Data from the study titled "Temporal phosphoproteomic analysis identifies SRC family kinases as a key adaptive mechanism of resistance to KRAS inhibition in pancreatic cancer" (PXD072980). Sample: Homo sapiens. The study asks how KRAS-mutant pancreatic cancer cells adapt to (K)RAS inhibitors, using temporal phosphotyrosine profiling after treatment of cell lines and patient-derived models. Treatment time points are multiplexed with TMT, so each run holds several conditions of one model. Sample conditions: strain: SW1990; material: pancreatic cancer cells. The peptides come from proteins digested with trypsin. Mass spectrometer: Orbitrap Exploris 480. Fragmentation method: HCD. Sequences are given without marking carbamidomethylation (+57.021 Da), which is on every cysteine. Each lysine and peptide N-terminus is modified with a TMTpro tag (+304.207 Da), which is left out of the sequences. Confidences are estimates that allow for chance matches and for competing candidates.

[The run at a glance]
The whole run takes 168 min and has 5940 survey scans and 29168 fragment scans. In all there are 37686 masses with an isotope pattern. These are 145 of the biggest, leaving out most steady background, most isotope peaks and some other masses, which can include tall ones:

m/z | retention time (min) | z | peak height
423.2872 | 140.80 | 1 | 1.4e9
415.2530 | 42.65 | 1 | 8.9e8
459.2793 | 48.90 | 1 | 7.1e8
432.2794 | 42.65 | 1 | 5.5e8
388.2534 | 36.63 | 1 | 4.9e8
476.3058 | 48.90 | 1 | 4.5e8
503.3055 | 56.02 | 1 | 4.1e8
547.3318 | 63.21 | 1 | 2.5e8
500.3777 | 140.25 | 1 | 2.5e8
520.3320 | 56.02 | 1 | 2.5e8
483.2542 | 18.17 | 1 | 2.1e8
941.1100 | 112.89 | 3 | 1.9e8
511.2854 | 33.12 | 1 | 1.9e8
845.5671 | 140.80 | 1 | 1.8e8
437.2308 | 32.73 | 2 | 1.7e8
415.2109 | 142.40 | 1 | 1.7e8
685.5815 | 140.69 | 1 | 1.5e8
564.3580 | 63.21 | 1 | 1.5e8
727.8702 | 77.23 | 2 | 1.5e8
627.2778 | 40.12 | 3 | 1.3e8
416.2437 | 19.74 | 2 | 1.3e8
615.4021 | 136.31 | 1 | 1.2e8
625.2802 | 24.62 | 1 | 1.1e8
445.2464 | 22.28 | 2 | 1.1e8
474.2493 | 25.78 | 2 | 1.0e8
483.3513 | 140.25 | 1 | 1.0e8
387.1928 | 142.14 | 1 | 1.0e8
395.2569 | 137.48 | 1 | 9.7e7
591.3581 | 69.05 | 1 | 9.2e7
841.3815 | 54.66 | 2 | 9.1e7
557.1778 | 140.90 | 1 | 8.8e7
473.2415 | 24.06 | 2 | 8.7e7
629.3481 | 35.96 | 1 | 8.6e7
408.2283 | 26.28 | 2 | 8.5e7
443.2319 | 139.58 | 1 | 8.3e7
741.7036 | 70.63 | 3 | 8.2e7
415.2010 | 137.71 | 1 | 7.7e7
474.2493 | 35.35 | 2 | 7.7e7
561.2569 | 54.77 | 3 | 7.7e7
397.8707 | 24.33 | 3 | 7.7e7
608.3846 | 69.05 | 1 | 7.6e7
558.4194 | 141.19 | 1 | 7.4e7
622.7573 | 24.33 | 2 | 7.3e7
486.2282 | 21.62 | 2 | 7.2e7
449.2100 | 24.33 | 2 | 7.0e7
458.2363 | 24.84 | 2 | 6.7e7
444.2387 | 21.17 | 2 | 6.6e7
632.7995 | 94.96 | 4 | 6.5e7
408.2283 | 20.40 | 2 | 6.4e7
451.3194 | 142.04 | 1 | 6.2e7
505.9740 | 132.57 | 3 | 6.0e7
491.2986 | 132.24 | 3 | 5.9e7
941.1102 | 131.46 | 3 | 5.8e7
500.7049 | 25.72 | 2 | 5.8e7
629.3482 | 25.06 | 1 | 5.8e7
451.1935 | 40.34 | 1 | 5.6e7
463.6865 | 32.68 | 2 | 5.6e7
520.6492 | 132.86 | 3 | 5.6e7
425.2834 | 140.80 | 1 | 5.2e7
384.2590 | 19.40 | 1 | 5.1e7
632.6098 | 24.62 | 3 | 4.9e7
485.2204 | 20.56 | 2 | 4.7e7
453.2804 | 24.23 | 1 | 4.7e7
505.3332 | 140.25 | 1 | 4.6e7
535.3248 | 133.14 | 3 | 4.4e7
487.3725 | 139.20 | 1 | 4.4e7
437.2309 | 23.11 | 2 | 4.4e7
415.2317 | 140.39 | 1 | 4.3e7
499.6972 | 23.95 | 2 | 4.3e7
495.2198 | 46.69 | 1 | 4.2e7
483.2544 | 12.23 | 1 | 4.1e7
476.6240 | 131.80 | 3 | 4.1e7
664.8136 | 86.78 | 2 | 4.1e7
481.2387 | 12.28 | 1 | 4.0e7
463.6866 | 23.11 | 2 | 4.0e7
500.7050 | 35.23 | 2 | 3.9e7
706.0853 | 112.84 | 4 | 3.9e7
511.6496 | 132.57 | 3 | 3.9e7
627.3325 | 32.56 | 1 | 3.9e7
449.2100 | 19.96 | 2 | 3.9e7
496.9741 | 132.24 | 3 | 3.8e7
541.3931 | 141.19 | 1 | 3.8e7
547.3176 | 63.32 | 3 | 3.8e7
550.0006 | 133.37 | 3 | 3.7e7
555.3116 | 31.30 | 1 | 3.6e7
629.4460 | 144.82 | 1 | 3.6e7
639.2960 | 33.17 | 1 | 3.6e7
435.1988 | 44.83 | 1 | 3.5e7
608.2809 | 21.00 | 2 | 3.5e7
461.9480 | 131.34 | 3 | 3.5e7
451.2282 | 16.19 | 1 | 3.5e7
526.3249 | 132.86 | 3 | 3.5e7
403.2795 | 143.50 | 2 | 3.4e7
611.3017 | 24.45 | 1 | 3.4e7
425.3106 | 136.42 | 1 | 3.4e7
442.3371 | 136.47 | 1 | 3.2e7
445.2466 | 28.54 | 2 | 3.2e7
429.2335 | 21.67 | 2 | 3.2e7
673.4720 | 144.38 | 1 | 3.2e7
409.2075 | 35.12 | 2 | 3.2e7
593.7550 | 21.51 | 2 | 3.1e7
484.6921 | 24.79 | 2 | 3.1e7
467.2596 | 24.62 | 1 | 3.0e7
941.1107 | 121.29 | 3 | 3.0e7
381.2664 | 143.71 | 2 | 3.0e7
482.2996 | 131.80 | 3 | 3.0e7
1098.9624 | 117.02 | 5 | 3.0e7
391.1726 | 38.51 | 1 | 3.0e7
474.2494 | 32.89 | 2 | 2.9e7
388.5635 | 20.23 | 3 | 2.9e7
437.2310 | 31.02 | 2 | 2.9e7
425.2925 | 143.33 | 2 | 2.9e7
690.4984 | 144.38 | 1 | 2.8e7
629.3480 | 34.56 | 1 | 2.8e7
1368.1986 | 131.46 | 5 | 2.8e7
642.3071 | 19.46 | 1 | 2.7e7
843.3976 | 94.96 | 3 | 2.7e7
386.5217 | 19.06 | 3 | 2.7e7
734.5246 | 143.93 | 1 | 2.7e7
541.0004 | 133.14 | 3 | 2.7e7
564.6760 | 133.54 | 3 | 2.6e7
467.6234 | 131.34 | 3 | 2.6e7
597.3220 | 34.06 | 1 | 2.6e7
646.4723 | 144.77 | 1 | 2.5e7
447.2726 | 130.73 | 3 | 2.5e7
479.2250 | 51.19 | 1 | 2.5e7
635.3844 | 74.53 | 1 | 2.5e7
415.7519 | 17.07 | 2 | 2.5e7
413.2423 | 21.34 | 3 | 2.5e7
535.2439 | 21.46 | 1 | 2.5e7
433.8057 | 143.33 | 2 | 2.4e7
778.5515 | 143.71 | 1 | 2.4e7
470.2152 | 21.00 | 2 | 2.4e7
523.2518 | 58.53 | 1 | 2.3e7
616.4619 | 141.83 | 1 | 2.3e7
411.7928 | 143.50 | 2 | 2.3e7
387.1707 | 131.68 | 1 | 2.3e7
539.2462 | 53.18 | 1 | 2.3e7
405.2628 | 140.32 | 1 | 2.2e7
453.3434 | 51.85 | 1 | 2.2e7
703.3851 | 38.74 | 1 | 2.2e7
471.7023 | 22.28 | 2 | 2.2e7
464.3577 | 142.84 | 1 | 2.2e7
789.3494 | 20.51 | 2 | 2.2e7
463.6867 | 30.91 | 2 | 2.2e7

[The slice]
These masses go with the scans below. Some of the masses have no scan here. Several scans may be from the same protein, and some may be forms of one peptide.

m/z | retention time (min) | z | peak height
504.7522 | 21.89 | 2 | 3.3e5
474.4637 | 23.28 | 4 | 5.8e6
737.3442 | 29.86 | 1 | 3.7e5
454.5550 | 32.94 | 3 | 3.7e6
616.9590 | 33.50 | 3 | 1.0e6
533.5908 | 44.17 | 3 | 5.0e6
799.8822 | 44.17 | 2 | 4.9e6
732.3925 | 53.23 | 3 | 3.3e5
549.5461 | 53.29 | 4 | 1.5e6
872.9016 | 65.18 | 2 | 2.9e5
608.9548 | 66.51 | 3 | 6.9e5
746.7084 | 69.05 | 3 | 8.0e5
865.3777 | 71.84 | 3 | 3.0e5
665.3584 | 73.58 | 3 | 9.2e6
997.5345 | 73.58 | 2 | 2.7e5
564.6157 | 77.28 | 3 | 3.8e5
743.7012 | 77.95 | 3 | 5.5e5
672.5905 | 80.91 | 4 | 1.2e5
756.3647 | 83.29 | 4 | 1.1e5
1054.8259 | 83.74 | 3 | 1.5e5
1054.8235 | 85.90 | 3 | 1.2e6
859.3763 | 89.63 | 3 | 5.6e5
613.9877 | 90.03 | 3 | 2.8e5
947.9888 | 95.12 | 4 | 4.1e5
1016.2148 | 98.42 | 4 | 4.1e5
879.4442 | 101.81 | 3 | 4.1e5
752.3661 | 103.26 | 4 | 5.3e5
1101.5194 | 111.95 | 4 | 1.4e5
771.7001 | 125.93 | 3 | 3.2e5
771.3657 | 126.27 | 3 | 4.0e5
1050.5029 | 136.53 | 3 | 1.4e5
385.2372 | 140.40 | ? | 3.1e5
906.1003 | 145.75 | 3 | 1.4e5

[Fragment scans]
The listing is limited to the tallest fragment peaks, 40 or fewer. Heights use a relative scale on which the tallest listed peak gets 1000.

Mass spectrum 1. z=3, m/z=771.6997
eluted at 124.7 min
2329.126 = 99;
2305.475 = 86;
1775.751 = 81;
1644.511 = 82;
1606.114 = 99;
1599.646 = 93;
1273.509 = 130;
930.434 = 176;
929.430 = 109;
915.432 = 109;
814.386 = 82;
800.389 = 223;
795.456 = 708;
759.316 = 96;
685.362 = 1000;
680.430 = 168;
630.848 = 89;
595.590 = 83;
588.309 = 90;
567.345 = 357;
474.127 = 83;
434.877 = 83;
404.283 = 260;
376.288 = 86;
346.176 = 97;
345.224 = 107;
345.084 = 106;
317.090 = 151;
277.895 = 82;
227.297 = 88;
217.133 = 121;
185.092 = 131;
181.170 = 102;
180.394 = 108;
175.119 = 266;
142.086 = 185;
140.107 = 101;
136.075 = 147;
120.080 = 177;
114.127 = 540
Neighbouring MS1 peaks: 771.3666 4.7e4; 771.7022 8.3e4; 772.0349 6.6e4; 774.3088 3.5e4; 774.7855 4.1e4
Candidates:
#1 VYIDPFTY[+79.9663]EDPNEAVR via the M+1 peak, good
Assignments: 175.119 (y1), 345.224 (y3), 588.309 (y5), 685.362 (y6), 800.389 (y7), 929.430 (y8), 1273.509 (y10), 759.316 (y12++), 404.283 (b1), 567.345 (b2), 680.430 (b3), 795.456 (b4), 376.288 (a1), 317.090 (int TY[+79.9663]-CO), 345.084 (int TY[+79.9663]), 346.176 (int PFT), 474.127 (int TY[+79.9663]E), 120.080 (imm(F)), 136.075 (imm(Y)), 930.434 (y8 isotope)

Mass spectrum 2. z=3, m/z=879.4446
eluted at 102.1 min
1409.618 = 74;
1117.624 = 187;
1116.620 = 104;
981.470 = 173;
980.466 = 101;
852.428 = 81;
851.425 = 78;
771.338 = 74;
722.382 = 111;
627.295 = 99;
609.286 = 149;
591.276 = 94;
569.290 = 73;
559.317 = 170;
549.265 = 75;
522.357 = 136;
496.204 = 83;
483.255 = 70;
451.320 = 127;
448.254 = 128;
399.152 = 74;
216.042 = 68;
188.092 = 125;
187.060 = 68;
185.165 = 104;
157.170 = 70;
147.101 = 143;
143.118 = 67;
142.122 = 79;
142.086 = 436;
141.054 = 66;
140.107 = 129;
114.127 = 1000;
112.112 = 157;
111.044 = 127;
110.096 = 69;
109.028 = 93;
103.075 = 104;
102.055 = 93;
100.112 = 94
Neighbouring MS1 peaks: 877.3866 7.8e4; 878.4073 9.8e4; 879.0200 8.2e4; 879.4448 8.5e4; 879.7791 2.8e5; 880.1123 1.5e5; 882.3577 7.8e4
Candidates:
#1 ACSVEELY[+79.9663]AIPPDADVAK, good
Assignments: 451.320 (y1), 522.357 (y2), 1116.620 (y8), 722.382 (b4), 851.425 (b5), 980.466 (b6), 102.055 (imm(E)), 216.042 (imm(Y(ph))), 852.428 (b5 isotope)

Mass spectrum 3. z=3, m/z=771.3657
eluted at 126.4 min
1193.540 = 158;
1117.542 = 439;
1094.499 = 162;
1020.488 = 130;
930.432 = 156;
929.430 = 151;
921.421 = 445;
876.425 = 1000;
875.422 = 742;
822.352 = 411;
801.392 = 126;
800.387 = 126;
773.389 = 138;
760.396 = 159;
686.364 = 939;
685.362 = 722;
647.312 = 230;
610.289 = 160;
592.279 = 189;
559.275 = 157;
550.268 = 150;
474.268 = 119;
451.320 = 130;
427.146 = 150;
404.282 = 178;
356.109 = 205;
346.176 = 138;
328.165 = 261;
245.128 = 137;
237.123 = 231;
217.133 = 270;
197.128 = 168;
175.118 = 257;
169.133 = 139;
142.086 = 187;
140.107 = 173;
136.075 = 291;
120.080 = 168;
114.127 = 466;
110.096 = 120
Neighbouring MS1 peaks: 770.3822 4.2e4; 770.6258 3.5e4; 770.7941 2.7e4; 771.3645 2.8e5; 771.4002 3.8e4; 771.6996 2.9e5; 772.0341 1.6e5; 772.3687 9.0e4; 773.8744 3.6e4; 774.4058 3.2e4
Candidates:
#1 VY[+79.9663]IDPFTYEDPNEAVR, firm
Assignments: 175.118 (y1), 474.268 (y4), 685.362 (y6), 800.387 (y7), 929.430 (y8), 1193.540 (y10), 404.282 (b1), 647.312 (b2), 760.396 (b3), 875.422 (b4), 328.165 (int PFT-H2O), 346.176 (int PFT), 120.080 (imm(F)), 136.075 (imm(Y)), 801.392 (y7 isotope), 930.432 (y8 isotope)

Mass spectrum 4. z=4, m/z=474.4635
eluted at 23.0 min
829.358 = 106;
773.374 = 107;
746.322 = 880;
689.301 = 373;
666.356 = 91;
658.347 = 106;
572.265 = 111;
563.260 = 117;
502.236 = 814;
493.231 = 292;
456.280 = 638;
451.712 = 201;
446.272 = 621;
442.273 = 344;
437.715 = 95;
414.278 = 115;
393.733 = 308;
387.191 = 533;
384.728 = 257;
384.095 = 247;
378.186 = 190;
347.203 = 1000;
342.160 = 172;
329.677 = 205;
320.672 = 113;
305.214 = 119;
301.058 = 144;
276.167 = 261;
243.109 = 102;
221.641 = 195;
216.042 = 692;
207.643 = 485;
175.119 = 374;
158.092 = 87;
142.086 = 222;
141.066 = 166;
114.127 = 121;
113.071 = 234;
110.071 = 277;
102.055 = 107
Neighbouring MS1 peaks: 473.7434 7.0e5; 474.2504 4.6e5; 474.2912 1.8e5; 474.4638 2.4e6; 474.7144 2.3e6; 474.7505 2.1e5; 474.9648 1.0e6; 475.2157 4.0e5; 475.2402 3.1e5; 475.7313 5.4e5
Candidates: not identified

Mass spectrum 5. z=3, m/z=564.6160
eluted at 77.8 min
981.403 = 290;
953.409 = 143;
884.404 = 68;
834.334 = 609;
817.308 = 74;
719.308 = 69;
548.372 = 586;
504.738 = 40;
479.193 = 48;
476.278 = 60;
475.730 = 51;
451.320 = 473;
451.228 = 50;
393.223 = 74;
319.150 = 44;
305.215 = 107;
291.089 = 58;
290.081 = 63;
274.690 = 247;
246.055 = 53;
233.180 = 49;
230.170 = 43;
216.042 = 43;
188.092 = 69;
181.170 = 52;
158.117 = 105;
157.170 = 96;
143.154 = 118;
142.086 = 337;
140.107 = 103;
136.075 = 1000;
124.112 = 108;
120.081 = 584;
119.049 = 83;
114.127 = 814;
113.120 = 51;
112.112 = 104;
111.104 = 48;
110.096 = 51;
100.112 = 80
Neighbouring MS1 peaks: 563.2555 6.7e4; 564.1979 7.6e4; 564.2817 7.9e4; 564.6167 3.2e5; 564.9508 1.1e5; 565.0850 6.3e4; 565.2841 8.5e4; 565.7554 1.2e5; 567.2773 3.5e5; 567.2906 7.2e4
Candidates:
#1 NGY[+79.9663]DFYPK, firm
Assignments: 451.320 (y1), 548.372 (y2), 274.690 (y2++), 476.278 (b2), 719.308 (b3), 834.334 (b4), 981.403 (b5), 817.308 (b4-NH3), 953.409 (a5), 120.081 (imm(F)), 136.075 (imm(Y)), 216.042 (imm(Y(ph))), 305.215 (cleaved tag)

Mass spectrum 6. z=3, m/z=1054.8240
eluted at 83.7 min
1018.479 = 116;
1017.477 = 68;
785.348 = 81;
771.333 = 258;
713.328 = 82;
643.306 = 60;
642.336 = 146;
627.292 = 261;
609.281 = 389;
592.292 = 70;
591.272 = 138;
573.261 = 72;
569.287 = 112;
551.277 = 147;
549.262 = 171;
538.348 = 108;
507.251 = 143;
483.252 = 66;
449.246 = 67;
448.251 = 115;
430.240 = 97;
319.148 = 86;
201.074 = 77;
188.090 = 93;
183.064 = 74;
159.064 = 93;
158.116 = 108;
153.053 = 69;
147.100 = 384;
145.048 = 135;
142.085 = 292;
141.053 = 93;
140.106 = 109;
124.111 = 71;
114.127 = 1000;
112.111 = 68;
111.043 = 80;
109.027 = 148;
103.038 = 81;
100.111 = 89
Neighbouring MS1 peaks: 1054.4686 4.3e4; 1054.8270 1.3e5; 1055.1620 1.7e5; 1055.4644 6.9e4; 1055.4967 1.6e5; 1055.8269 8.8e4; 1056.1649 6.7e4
Candidates:
#1 SYSPYDY[+79.9663]QPCLAGPNQDFHSK, tentative
#2 SYSPY[+79.9663]DYQPCLAGPNQDFHSK, speculative
Positional isomers that this scan does not fully resolve.
Assignments, assuming the first: 538.348 (y2), 642.336 (b3), 1017.477 (b6)

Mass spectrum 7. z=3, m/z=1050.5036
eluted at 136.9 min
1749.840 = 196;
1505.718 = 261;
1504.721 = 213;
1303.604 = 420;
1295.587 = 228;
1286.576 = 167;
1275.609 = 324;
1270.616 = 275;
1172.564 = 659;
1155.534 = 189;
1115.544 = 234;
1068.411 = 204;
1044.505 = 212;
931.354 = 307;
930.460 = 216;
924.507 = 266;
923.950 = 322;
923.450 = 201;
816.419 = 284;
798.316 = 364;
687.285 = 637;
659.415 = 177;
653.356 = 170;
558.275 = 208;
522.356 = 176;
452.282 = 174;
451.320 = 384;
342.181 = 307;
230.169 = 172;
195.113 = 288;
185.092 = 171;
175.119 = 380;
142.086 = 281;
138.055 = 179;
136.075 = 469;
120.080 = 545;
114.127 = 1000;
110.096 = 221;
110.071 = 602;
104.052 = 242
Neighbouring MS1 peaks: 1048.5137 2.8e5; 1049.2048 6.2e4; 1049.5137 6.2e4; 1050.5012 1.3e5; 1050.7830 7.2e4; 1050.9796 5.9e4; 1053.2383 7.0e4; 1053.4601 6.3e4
Candidates:
#1 FNSYNNAGMPPFPIIIHDEPTY[+79.9663]AR via the M+1 peak, firm
Assignments: 175.119 (y1), 687.285 (y5), 931.354 (y7), 1068.411 (y8), 1504.721 (y12), 923.450 (y15++), 452.282 (b1), 653.356 (b3), 816.419 (b4), 930.460 (b5), 1044.505 (b6), 1115.544 (b7), 1172.564 (b8), 1303.604 (b9), 798.316 (y6-H2O), 1155.534 (b8-NH3), 1286.576 (b9-NH3), 1275.609 (a9), 195.113 (int PP), 342.181 (int PPF), 104.052 (imm(M)), 110.071 (imm(H)), 120.080 (imm(F)), 136.075 (imm(Y)), 923.950 (y15++ isotope), 1505.718 (y12 isotope)

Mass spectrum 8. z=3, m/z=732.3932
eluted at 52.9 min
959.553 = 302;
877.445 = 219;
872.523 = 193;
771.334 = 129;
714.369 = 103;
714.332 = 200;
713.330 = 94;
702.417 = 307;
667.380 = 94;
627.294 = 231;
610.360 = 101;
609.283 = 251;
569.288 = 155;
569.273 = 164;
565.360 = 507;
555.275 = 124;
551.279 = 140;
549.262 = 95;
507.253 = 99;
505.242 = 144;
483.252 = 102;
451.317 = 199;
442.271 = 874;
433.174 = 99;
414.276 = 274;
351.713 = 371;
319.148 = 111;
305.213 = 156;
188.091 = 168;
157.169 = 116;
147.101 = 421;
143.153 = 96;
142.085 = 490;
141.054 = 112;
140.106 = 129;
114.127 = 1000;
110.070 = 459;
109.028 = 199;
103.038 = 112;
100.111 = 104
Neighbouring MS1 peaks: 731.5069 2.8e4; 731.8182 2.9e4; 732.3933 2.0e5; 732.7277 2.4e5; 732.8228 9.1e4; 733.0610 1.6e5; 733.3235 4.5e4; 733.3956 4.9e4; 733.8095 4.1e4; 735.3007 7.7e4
Candidates:
#1 HPAGVY[+79.9663]QVSGLHNK, firm
Assignments: 451.317 (y1), 565.360 (y2), 702.417 (y3), 351.713 (y3++), 872.523 (y5), 959.553 (y6), 877.445 (y13++), 442.271 (b1), 610.360 (b3), 667.380 (b4), 505.242 (b6++), 569.273 (b7++), 414.276 (a1), 110.070 (imm(H)), 305.213 (cleaved tag)

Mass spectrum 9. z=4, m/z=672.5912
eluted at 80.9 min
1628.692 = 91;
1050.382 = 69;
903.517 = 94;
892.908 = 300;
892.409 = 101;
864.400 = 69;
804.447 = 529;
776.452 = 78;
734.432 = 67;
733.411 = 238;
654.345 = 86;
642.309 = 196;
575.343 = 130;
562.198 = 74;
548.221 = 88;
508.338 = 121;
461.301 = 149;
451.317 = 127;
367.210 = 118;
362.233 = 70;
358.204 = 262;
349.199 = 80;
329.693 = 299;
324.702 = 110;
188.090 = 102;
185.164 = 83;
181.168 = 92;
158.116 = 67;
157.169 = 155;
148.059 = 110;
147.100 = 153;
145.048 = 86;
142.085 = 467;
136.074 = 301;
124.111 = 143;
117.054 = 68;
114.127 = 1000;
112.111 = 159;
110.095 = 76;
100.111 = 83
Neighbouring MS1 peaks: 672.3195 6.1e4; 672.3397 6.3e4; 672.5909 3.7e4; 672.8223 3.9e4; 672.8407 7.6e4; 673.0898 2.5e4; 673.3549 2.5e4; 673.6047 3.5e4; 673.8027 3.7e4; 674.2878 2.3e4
Candidates:
#1 GVNTGAVGSYIY[+79.9663]DRDPEGK via the M+1 peak, tentative
#2 GVNTGAVGSY[+79.9663]IYDRDPEGK via the M+1 peak, tentative
Positional isomers that this scan does not fully resolve.
Assignments, assuming the first: 451.317 (y1), 508.338 (y2), 734.432 (y4), 892.409 (y12++), 362.233 (b1), 461.301 (b2), 575.343 (b3), 733.411 (b5), 804.447 (b6), 903.517 (b7), 776.452 (a6), 136.074 (imm(Y)), 892.908 (y12++ isotope)

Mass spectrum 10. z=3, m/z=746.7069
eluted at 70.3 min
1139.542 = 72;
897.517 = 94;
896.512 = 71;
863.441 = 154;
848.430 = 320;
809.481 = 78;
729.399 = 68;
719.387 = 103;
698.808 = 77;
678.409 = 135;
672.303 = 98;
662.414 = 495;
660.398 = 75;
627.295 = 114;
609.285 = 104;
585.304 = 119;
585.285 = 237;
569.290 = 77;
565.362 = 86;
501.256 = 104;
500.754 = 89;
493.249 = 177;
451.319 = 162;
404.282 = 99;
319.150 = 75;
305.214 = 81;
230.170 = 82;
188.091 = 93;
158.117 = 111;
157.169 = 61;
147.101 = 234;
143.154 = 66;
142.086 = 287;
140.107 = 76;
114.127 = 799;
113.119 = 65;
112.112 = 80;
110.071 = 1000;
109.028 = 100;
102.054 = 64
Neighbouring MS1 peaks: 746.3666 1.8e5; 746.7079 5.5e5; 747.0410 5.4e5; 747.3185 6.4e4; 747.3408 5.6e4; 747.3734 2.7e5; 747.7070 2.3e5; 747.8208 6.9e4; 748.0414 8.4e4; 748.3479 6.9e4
Candidates: none found

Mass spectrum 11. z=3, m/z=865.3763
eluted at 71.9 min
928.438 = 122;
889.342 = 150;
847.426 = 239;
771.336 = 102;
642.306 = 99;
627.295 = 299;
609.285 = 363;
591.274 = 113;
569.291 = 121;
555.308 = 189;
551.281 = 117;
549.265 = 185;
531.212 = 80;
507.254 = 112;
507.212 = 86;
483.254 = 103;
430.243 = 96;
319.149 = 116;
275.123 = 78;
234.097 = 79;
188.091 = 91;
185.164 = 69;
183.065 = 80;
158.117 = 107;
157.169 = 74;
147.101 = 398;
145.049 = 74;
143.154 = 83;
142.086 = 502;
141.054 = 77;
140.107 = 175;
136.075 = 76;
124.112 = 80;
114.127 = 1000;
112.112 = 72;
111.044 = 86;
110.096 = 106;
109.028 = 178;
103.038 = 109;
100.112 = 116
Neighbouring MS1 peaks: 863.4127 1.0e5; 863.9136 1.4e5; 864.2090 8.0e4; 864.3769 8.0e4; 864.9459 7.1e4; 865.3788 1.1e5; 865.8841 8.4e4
Candidates:
#1 SYPM[+15.9949]EPMVNGGGYPY[+79.9663]ESASR via the M+2 peak, tentative
Assignments: 549.265 (y5), 889.342 (y7), 555.308 (b2), 928.438 (b5), 136.075 (imm(Y))

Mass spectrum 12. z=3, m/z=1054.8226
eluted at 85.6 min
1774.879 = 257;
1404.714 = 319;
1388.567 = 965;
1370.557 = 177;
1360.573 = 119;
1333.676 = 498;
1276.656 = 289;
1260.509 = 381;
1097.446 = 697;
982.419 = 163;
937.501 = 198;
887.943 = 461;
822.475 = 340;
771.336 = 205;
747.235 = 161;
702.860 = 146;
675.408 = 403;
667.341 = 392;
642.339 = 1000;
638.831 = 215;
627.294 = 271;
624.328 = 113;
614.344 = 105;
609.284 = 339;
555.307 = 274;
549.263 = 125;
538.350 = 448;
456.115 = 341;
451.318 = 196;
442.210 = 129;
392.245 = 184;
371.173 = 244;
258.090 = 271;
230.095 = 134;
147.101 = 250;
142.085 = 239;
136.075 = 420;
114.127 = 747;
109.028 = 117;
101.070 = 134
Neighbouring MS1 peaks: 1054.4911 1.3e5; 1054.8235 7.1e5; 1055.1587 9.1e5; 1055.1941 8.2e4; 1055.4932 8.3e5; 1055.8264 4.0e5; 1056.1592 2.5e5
Candidates:
#1 SYSPY[+79.9663]DYQPCLAGPNQDFHSK, firm
Assignments: 451.318 (y1), 538.350 (y2), 675.408 (y3), 822.475 (y4), 937.501 (y5), 1276.656 (y8), 638.831 (y8++), 1333.676 (y9), 667.341 (y9++), 1404.714 (y10), 702.860 (y10++), 1774.879 (y13), 887.943 (y13++), 392.245 (b1), 555.307 (b2), 642.339 (b3), 982.419 (b5), 1097.446 (b6), 1260.509 (b7), 1388.567 (b8), 624.328 (b3-H2O), 1370.557 (b8-H2O), 614.344 (a3), 1360.573 (a8), 230.095 (int PC-CO), 258.090 (int PC), 371.173 (int PCL), 442.210 (int PCLA), 456.115 (int PY[+79.9663]D), 747.235 (int PY[+79.9663]DYQ), 101.070 (imm(Q)), 136.075 (imm(Y))

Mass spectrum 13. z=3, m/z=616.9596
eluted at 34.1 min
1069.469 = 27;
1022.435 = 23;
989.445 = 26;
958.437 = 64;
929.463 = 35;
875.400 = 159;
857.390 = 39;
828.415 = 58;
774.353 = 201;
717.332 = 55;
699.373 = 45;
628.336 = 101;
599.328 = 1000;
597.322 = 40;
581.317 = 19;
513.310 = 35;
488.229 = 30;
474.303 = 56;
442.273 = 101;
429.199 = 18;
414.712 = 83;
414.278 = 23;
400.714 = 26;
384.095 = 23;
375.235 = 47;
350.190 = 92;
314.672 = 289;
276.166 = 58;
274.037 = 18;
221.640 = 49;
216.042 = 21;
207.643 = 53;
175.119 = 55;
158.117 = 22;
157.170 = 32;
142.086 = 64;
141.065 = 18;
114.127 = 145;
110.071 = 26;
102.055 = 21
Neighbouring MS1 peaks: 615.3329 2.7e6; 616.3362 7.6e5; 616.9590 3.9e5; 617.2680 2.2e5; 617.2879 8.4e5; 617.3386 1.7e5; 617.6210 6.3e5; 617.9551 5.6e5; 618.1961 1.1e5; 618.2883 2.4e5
Candidates: unassigned

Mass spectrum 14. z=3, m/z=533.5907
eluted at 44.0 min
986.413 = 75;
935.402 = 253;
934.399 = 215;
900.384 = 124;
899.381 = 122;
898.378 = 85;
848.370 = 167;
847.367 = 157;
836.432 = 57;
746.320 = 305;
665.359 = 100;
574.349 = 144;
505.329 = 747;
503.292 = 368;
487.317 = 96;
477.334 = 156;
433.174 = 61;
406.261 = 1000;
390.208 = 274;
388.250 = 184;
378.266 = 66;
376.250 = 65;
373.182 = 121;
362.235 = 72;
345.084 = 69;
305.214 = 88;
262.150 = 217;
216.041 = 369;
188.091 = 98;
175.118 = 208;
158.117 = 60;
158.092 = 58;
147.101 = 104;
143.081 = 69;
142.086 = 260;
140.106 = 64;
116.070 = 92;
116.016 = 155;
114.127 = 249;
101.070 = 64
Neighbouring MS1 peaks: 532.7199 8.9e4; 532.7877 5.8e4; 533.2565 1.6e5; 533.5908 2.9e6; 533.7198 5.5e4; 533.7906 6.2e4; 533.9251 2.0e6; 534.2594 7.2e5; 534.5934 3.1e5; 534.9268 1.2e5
Candidates:
#1 TVCSTY[+79.9663]LQSR, firm
Assignments: 175.118 (y1), 262.150 (y2), 390.208 (y3), 503.292 (y4), 746.320 (y5), 847.367 (y6), 934.399 (y7), 406.261 (b1), 505.329 (b2), 665.359 (b3), 158.092 (y1-NH3), 373.182 (y3-NH3), 487.317 (b2-H2O), 378.266 (a1), 477.334 (a2), 345.084 (int TY[+79.9663]), 101.070 (imm(Q)), 216.041 (imm(Y(ph))), 305.214 (cleaved tag), 848.370 (y6 isotope), 935.402 (y7 isotope)

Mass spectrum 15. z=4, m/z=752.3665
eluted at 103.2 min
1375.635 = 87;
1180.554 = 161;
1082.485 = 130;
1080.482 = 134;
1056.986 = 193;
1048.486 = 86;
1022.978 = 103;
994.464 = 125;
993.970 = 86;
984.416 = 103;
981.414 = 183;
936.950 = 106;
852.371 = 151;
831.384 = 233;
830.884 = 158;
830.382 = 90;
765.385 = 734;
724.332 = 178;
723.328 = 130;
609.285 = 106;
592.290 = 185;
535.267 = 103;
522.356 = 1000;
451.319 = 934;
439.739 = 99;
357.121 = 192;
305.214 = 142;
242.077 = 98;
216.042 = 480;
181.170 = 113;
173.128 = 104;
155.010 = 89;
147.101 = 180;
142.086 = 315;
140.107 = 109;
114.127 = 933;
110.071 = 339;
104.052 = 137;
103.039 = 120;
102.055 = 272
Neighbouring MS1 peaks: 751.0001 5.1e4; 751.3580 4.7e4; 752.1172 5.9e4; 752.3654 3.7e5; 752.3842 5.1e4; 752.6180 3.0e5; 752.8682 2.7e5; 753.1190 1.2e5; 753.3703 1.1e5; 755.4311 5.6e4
Candidates:
#1 DDGMEEVVGHTQGPLDGSLY[+79.9663]AK, firm
Assignments: 451.319 (y1), 522.356 (y2), 765.385 (y3), 439.739 (y4++), 535.267 (b2), 592.290 (b3), 723.328 (b4), 852.371 (b5), 981.414 (b6), 1080.482 (b7), 830.382 (b13++), 357.121 (int LY[+79.9663]), 102.055 (imm(E)), 104.052 (imm(M)), 110.071 (imm(H)), 216.042 (imm(Y(ph))), 305.214 (cleaved tag), 830.884 (b13++ isotope), 831.384 (b13++ 2nd isotope)

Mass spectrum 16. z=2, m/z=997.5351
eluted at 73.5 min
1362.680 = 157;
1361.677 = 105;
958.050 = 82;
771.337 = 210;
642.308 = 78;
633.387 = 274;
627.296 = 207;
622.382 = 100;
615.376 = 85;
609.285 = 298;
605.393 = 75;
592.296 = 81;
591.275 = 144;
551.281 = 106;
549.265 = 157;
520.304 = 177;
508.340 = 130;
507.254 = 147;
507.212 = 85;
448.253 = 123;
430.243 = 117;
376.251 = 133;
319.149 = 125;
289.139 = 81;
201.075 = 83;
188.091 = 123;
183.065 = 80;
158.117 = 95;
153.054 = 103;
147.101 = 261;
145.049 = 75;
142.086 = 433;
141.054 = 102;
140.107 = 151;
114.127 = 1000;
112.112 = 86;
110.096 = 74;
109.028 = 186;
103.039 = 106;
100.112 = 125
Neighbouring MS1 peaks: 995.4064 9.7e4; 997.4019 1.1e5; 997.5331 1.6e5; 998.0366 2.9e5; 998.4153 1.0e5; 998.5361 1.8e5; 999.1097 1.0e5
Candidates:
#1 AGSLPNY[+79.9663]ATINGK, good
Assignments: 508.340 (y2), 622.382 (y3), 1361.677 (y9), 376.251 (b1), 520.304 (b3), 633.387 (b4), 615.376 (b4-H2O), 605.393 (a4), 1362.680 (y9 isotope)

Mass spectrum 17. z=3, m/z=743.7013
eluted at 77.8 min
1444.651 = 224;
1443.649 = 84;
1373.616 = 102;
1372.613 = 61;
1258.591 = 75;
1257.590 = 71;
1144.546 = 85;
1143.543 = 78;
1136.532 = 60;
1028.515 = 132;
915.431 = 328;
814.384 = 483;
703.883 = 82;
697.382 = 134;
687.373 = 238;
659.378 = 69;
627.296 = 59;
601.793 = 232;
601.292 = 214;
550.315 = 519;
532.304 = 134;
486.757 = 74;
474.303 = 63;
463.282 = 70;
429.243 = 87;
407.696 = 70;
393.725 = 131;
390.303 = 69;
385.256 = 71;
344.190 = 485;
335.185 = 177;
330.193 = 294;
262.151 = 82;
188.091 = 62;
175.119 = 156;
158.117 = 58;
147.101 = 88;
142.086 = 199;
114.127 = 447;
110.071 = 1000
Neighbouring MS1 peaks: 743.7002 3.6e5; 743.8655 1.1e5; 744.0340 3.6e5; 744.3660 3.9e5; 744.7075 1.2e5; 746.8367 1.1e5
Candidates:
#1 SFSAPATQAY[+79.9663]GHEIPLR, tentative
#2 HLSSWAMRNTNNHNSR, speculative
More than one sequence is compatible with the scan.
Assignments, assuming the first: 175.119 (y1), 385.256 (y3), 697.382 (b4), 110.071 (imm(H))

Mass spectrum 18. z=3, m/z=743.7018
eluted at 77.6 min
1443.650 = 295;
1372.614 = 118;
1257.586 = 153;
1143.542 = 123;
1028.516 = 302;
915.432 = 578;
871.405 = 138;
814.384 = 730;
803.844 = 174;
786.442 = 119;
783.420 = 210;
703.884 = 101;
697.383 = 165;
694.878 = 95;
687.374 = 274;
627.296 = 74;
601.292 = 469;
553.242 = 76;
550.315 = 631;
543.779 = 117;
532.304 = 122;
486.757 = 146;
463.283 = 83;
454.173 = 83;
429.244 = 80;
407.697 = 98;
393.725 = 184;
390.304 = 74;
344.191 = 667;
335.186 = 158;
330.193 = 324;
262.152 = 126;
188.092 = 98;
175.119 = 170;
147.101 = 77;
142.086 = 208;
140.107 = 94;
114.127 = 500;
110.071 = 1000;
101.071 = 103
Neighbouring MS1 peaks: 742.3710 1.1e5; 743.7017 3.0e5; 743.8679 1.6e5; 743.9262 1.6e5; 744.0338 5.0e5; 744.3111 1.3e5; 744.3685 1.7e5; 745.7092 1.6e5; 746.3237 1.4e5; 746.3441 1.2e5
Candidates:
#1 SFSAPATQAY[+79.9663]GHEIPLR, tentative
Assignments: 175.119 (y1), 697.383 (b4), 101.071 (imm(Q)), 110.071 (imm(H))

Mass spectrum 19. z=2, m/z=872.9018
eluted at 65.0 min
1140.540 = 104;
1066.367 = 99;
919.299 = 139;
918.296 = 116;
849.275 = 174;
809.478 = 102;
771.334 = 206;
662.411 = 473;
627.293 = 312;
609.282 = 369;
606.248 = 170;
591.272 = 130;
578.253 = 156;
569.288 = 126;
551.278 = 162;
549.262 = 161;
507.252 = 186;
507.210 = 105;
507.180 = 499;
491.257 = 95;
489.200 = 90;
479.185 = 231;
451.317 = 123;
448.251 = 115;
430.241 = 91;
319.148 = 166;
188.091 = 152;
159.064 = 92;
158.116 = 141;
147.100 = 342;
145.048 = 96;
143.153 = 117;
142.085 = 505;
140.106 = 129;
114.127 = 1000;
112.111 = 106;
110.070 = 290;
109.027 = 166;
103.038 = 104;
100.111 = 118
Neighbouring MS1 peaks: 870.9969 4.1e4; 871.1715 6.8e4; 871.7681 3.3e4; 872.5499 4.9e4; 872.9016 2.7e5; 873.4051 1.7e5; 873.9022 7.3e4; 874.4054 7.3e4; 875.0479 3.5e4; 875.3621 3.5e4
Candidates: unknown

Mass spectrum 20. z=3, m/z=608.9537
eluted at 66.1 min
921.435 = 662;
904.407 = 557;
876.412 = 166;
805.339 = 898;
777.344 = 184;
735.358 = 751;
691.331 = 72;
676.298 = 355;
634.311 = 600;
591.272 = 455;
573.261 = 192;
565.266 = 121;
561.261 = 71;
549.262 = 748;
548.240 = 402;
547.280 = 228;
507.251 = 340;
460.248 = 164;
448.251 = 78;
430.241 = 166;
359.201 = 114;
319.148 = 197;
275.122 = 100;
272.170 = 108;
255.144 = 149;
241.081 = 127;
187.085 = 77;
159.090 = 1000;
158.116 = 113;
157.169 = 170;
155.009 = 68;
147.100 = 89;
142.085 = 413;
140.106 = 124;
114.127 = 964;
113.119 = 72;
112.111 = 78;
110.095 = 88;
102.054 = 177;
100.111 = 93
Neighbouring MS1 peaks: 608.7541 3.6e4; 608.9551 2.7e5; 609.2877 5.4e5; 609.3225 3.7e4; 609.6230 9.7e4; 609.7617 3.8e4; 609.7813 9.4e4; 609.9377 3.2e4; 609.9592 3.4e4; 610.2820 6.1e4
Candidates:
#1 Y[+79.9663]QEVWTSSTSPR, firm
Assignments: 272.170 (y2), 359.201 (y3), 460.248 (y4), 547.280 (y5), 634.311 (y6), 735.358 (y7), 921.435 (y8), 548.240 (b1), 676.298 (b2), 805.339 (b3), 904.407 (b4), 255.144 (y2-NH3), 777.344 (a3), 876.412 (a4), 102.054 (imm(E)), 159.090 (imm(W))

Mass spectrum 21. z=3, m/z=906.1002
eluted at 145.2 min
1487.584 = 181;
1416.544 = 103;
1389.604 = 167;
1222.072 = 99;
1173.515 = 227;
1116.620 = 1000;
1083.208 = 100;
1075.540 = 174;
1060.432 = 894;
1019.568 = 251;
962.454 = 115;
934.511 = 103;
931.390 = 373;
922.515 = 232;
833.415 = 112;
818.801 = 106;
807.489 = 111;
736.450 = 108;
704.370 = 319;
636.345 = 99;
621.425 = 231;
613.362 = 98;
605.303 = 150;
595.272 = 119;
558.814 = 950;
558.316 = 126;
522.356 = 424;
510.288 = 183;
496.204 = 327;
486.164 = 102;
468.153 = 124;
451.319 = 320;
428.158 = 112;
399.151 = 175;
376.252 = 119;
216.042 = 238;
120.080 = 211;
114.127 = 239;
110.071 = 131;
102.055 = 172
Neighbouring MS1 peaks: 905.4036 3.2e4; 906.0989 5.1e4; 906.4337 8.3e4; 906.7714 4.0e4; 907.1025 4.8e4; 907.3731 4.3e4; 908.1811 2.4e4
Compared with scan 2, the neutral mass is about 79.97 Da heavier. Recurring here: that scan's y1, y2 and y8. Shifted by that mass: scan 2's b5 to 931.390, b6 to 1060.432.
Candidates:
#1 ACS[+79.9663]VEELY[+79.9663]AIPPDADVAK, firm
Assignments: 451.319 (y1), 522.356 (y2), 621.425 (y3), 736.450 (y4), 807.489 (y5), 922.515 (y6), 1019.568 (y7), 510.288 (y7++), 1116.620 (y8), 558.814 (y8++), 376.252 (b1), 931.390 (b5), 1060.432 (b6), 1173.515 (b7), 1416.544 (b8), 1487.584 (b9), 605.303 (b3-H3PO4), 704.370 (b4-H3PO4), 833.415 (b5-H3PO4), 962.454 (b6-H3PO4), 1075.540 (b7-H3PO4), 1389.604 (b9-H3PO4), 399.151 (int PDAD), 428.158 (int LY[+79.9663]A), 468.153 (int ELY[+79.9663]-H2O), 486.164 (int ELY[+79.9663]), 496.204 (int PPDAD), 595.272 (int PPDADV), 102.055 (imm(E)), 216.042 (imm(Y(ph)))

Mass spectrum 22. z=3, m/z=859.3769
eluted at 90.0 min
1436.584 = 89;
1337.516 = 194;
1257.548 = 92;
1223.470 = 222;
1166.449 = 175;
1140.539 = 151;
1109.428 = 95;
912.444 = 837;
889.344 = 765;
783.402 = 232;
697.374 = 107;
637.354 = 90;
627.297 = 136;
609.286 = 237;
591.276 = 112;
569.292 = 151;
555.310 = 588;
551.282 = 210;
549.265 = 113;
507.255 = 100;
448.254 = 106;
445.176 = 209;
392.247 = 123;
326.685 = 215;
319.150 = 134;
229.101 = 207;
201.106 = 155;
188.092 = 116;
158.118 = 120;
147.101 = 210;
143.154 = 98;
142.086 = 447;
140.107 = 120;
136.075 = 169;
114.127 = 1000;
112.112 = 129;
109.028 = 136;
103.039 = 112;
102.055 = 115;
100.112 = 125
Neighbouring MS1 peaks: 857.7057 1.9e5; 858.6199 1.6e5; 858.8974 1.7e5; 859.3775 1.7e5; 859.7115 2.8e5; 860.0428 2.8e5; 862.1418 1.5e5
Candidates:
#1 SYPMEPMVNGGGYPY[+79.9663]ESASR, firm
Assignments: 549.265 (y5), 889.344 (y7), 445.176 (y7++), 1109.428 (y9), 1166.449 (y10), 1223.470 (y11), 1337.516 (y12), 1436.584 (y13), 392.247 (b1), 555.310 (b2), 783.402 (b4), 912.444 (b5), 1140.539 (b7), 201.106 (int PM-CO), 229.101 (int PM), 102.055 (imm(E)), 136.075 (imm(Y))

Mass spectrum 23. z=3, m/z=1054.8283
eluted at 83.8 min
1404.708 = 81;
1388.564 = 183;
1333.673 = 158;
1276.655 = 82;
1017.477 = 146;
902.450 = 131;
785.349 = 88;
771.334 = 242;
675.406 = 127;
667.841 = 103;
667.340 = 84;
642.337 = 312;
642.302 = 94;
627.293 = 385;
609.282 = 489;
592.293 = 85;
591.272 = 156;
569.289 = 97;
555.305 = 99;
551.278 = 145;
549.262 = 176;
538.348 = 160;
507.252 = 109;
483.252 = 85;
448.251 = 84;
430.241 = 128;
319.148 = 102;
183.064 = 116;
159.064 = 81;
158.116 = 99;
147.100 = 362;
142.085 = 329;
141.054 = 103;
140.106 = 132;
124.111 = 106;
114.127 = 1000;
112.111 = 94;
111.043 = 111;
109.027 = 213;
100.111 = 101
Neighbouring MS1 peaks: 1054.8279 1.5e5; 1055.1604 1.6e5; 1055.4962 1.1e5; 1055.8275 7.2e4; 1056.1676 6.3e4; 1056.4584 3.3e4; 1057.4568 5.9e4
The same precursor as scan 12, but 2 min earlier. A modification may sit on another residue here, which would move the fragments between the two sites. The peaks in common include that scan's b3, b8, y2, y3, y8, y9, y9++ and y10.
Candidates:
#1 SYSPYDY[+79.9663]QPCLAGPNQDFHSK, good
Assignments: 538.348 (y2), 675.406 (y3), 1276.655 (y8), 1333.673 (y9), 667.340 (y9++), 1404.708 (y10), 555.305 (b2), 642.337 (b3), 902.450 (b5), 1017.477 (b6), 1388.564 (b8), 667.841 (y9++ isotope)

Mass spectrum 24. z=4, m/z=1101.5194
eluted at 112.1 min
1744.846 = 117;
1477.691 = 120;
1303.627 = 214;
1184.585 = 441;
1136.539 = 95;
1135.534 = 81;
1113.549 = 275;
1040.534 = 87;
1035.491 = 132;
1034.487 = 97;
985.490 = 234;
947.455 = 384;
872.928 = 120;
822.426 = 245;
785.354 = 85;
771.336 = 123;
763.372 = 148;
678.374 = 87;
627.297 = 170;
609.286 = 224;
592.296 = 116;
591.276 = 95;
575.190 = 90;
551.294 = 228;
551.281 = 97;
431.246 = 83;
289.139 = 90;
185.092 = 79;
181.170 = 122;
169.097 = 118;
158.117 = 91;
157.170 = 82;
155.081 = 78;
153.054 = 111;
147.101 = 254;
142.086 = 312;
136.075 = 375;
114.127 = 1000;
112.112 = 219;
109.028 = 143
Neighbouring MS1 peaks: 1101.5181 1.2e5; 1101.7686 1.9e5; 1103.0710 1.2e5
Candidates:
#1 QSSASGYQAPSTPSFPVSPAYY[+79.9663]PGLSSPATSPSPDSAAFR via the M+1 peak, speculative
#2 QSSASGYQAPSTPSFPVSPAY[+79.9663]YPGLSSPATSPSPDSAAFR via the M+1 peak, speculative
#3 QSSASGYQAPST[+79.9663]PSFPVSPAYYPGLSSPATSPSPDSAAFR via the M+1 peak, speculative
#4 QSSASGYQAPSTPSFPVS[+79.9663]PAYYPGLSSPATSPSPDSAAFR via the M+1 peak, speculative
Positional isomers that this scan does not fully resolve.
Assignments, assuming the first: 551.294 (y5), 763.372 (y7), 947.455 (y9), 1034.487 (y10), 1135.534 (y11), 1303.627 (y13), 1477.691 (y15), 1744.846 (y18), 872.928 (y18++), 678.374 (b4), 822.426 (b6), 985.490 (b7), 1113.549 (b8), 1184.585 (b9), 155.081 (int PG), 169.097 (int AP), 185.092 (int PS), 575.190 (int PAYY[+79.9663]), 136.075 (imm(Y)), 1035.491 (y10 isotope), 1136.539 (y11 isotope)

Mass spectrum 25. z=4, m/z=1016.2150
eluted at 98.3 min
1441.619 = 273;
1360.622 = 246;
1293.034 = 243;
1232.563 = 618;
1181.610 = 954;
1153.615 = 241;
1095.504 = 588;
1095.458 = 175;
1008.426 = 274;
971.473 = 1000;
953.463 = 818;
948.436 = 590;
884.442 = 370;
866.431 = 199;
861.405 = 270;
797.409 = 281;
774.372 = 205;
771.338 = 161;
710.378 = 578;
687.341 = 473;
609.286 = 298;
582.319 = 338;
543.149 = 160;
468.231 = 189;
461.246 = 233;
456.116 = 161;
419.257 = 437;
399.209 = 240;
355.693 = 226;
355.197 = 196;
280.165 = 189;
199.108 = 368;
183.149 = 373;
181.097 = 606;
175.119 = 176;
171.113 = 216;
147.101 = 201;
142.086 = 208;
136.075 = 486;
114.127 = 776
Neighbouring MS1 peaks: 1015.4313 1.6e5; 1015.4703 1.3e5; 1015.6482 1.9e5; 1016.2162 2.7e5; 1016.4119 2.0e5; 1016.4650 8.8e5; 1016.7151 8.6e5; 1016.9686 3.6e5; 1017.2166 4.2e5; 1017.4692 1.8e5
Candidates:
#1 NYQSSSPLPTVGSSYSSPDY[+79.9663]SLQHFSSSPESQAR, fair
#2 NYQSSSPLPTVGSSYSSPDYS[+79.9663]LQHFSSSPESQAR, speculative
Positional isomers that this scan does not fully resolve.
Assignments, assuming the first: 175.119 (y1), 461.246 (y4), 687.341 (y6), 774.372 (y7), 861.405 (y8), 948.436 (y9), 1095.504 (y10), 1232.563 (y11), 1360.622 (y12), 1008.426 (y17++), 1095.458 (y19++), 419.257 (b1), 582.319 (b2), 710.378 (b3), 797.409 (b4), 884.442 (b5), 971.473 (b6), 1181.610 (b8), 866.431 (b5-H2O), 953.463 (b6-H2O), 1153.615 (a8), 171.113 (int PT-CO), 181.097 (int PT-H2O), 199.108 (int PT), 355.197 (int PTVG), 456.116 (int PDY[+79.9663]), 543.149 (int SPDY[+79.9663]), 136.075 (imm(Y))

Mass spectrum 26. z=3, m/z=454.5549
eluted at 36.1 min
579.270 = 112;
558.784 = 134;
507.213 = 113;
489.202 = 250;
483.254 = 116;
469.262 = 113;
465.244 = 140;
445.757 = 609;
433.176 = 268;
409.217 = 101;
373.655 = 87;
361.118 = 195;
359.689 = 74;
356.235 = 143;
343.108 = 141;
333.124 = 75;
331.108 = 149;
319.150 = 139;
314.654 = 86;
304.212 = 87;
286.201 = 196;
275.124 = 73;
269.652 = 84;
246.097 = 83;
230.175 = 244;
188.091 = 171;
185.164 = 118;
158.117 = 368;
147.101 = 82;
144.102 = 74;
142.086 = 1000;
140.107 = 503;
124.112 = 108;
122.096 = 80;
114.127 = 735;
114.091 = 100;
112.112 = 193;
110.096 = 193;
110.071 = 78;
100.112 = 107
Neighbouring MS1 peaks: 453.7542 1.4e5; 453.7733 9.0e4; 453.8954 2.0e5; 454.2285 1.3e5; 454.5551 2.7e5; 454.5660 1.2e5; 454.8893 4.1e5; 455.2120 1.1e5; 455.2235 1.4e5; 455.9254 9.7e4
Candidates: no reliable match

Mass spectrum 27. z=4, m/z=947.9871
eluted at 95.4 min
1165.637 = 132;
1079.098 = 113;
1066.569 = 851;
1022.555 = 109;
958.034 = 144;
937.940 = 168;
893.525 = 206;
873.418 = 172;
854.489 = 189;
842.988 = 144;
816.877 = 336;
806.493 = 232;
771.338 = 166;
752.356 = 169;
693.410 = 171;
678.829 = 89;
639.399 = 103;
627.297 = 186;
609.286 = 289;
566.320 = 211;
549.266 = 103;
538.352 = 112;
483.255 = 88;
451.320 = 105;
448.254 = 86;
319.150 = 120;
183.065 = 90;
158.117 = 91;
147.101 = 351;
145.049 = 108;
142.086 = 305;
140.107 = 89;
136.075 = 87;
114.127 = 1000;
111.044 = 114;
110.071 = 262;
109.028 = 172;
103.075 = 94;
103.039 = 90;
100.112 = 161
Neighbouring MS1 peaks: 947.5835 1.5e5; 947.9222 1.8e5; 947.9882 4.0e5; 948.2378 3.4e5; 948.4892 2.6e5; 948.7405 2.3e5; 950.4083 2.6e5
Candidates:
#1 TTSVISHTY[+79.9663]EEIETESKVPDNTTSK, firm
Assignments: 451.320 (y1), 538.352 (y2), 639.399 (y3), 854.489 (y5), 1066.569 (y7), 1165.637 (y8), 842.988 (y10++), 958.034 (y12++), 1022.555 (y13++), 1079.098 (y14++), 693.410 (b4), 806.493 (b5), 893.525 (b6), 566.320 (b8++), 752.356 (b10++), 816.877 (b11++), 873.418 (b12++), 937.940 (b13++), 678.829 (b9-H2O++), 110.071 (imm(H)), 136.075 (imm(Y))

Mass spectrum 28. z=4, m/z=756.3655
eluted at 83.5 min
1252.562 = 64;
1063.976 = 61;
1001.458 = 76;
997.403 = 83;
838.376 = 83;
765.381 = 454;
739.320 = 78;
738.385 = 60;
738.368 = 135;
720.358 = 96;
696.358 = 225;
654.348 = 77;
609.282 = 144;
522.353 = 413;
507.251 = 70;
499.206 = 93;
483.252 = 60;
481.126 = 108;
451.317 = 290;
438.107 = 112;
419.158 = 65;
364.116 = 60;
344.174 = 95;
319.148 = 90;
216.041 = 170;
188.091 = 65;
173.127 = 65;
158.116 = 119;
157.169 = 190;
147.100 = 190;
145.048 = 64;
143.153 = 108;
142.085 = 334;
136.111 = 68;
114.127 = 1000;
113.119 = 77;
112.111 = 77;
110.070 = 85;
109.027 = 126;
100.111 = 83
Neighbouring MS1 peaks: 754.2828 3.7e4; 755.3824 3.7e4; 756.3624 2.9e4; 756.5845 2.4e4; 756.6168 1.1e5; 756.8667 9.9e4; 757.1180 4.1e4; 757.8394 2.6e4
Relative to scan 15, this peptide measures about 16.00 Da heavier. Recurring here: that scan's y1, y2 and y3. Moved by the same mass, divided by the ion's charge: scan 15's b4 to 739.320, b6 to 997.403, b13++ to 838.376.
Candidates:
#1 DDGM[+15.9949]EEVVGHTQGPLDGSLY[+79.9663]AK, good
Assignments: 451.317 (y1), 522.353 (y2), 765.381 (y3), 483.252 (y5++), 739.320 (b4), 997.403 (b6), 1252.562 (b9), 838.376 (b13++), 1063.976 (b18-H2O++), 110.070 (imm(H)), 216.041 (imm(Y(ph)))

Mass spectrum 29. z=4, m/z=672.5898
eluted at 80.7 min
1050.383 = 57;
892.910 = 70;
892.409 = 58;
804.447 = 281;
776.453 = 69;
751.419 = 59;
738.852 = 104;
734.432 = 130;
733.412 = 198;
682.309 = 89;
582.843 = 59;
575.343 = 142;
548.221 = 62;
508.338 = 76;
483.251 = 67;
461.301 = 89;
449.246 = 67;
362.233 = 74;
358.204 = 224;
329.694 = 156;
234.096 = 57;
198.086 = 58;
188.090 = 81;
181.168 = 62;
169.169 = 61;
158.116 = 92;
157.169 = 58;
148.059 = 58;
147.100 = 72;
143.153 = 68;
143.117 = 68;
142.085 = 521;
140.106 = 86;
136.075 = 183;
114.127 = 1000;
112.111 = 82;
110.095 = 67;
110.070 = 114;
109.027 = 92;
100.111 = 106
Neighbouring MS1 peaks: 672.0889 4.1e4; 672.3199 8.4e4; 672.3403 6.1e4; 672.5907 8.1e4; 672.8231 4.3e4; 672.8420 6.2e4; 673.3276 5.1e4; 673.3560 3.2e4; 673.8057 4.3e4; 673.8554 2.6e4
Candidates:
#1 GVNTGAVGSYIY[+79.9663]DRDPEGK via the M+1 peak, firm
Assignments: 508.338 (y2), 734.432 (y4), 682.309 (y8++), 738.852 (y9++), 892.409 (y12++), 362.233 (b1), 461.301 (b2), 575.343 (b3), 733.412 (b5), 804.447 (b6), 776.453 (a6), 136.075 (imm(Y)), 892.910 (y12++ isotope)

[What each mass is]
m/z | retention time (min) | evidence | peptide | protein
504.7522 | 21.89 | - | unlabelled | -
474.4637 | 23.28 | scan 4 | unlabelled | -
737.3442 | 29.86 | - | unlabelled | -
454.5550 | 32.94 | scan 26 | unlabelled | -
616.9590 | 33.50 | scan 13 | unlabelled | -
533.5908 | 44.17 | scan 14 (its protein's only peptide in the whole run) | TVCSTY[+79.9663]LQSR | HIPK3 (rests on one peptide)
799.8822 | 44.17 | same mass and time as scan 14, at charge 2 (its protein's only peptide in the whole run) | TVCSTY[+79.9663]LQSR | HIPK3 (rests on one peptide)
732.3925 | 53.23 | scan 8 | HPAGVY[+79.9663]QVSGLHNK | TNS1
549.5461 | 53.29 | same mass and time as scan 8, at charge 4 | HPAGVY[+79.9663]QVSGLHNK | TNS1
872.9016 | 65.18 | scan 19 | unlabelled | -
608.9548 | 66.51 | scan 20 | Y[+79.9663]QEVWTSSTSPR | PEAK1
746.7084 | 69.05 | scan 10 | unlabelled | -
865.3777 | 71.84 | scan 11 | SYPM[+15.9949]EPMVNGGGYPY[+79.9663]ESASR via the M+2 peak (uncertain) | TNS1, if the peptide is right
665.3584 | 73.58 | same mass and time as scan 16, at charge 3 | AGSLPNY[+79.9663]ATINGK | TNS1
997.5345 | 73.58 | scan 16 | AGSLPNY[+79.9663]ATINGK | TNS1
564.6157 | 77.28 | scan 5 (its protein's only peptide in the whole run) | NGY[+79.9663]DFYPK | TPP2 (rests on one peptide)
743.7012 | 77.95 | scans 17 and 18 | SFSAPATQAY[+79.9663]GHEIPLR (uncertain) | TNS1, if the peptide is right
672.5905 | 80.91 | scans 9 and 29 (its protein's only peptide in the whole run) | GVNTGAVGSYIY[+79.9663]DRDPEGK via the M+1 peak | CRIP2 (rests on one peptide)
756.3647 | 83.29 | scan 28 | DDGM[+15.9949]EEVVGHTQGPLDGSLY[+79.9663]AK | TNS1
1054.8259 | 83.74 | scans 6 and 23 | SYSPYDY[+79.9663]QPCLAGPNQDFHSK | TNS1
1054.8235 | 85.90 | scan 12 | SYSPY[+79.9663]DYQPCLAGPNQDFHSK | TNS1
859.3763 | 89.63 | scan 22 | SYPMEPMVNGGGYPY[+79.9663]ESASR | TNS1
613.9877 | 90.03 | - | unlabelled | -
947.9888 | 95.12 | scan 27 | TTSVISHTY[+79.9663]EEIETESKVPDNTTSK | PEAK1
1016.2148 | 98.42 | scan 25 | NYQSSSPLPTVGSSYSSPDY[+79.9663]SLQHFSSSPESQAR (site uncertain) | TNS1
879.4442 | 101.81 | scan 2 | ACSVEELY[+79.9663]AIPPDADVAK | PEAK1
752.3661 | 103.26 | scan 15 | DDGMEEVVGHTQGPLDGSLY[+79.9663]AK | TNS1
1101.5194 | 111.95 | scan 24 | QSSASGYQAPSTPSFPVSPAYY[+79.9663]PGLSSPATSPSPDSAAFR via the M+1 peak (site uncertain) | TNS1
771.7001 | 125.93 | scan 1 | VYIDPFTY[+79.9663]EDPNEAVR via the M+1 peak | EPHB4 (or a close relative)
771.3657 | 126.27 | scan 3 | VY[+79.9663]IDPFTYEDPNEAVR | EPHB4 (or a close relative)
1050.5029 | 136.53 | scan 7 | FNSYNNAGMPPFPIIIHDEPTY[+79.9663]AR via the M+1 peak | PEAK1
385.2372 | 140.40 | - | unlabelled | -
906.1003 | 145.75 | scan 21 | ACS[+79.9663]VEELY[+79.9663]AIPPDADVAK | PEAK1

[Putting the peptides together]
- Scans 2, 7, 20, 21 and 27: 4 peptides of Inactive tyrosine-protein kinase PEAK1 (PEAK1, Q9H792). These scans cover residues 531-542, 595-618, 657-681 and 790-807 of its 1746 residues.
- Scans 8, 12, 15, 16, 22, 23, 24, 25 and 28: 7 peptides of Tensin-1 (TNS1, Q9HBL0). These scans cover residues 472-493, 672-691, 917-937, 1234-1267, 1353-1366, 1443-1482 and 1502-1514 of its 1839 residues. Scans 6, 11, 17 and 18 may belong here too.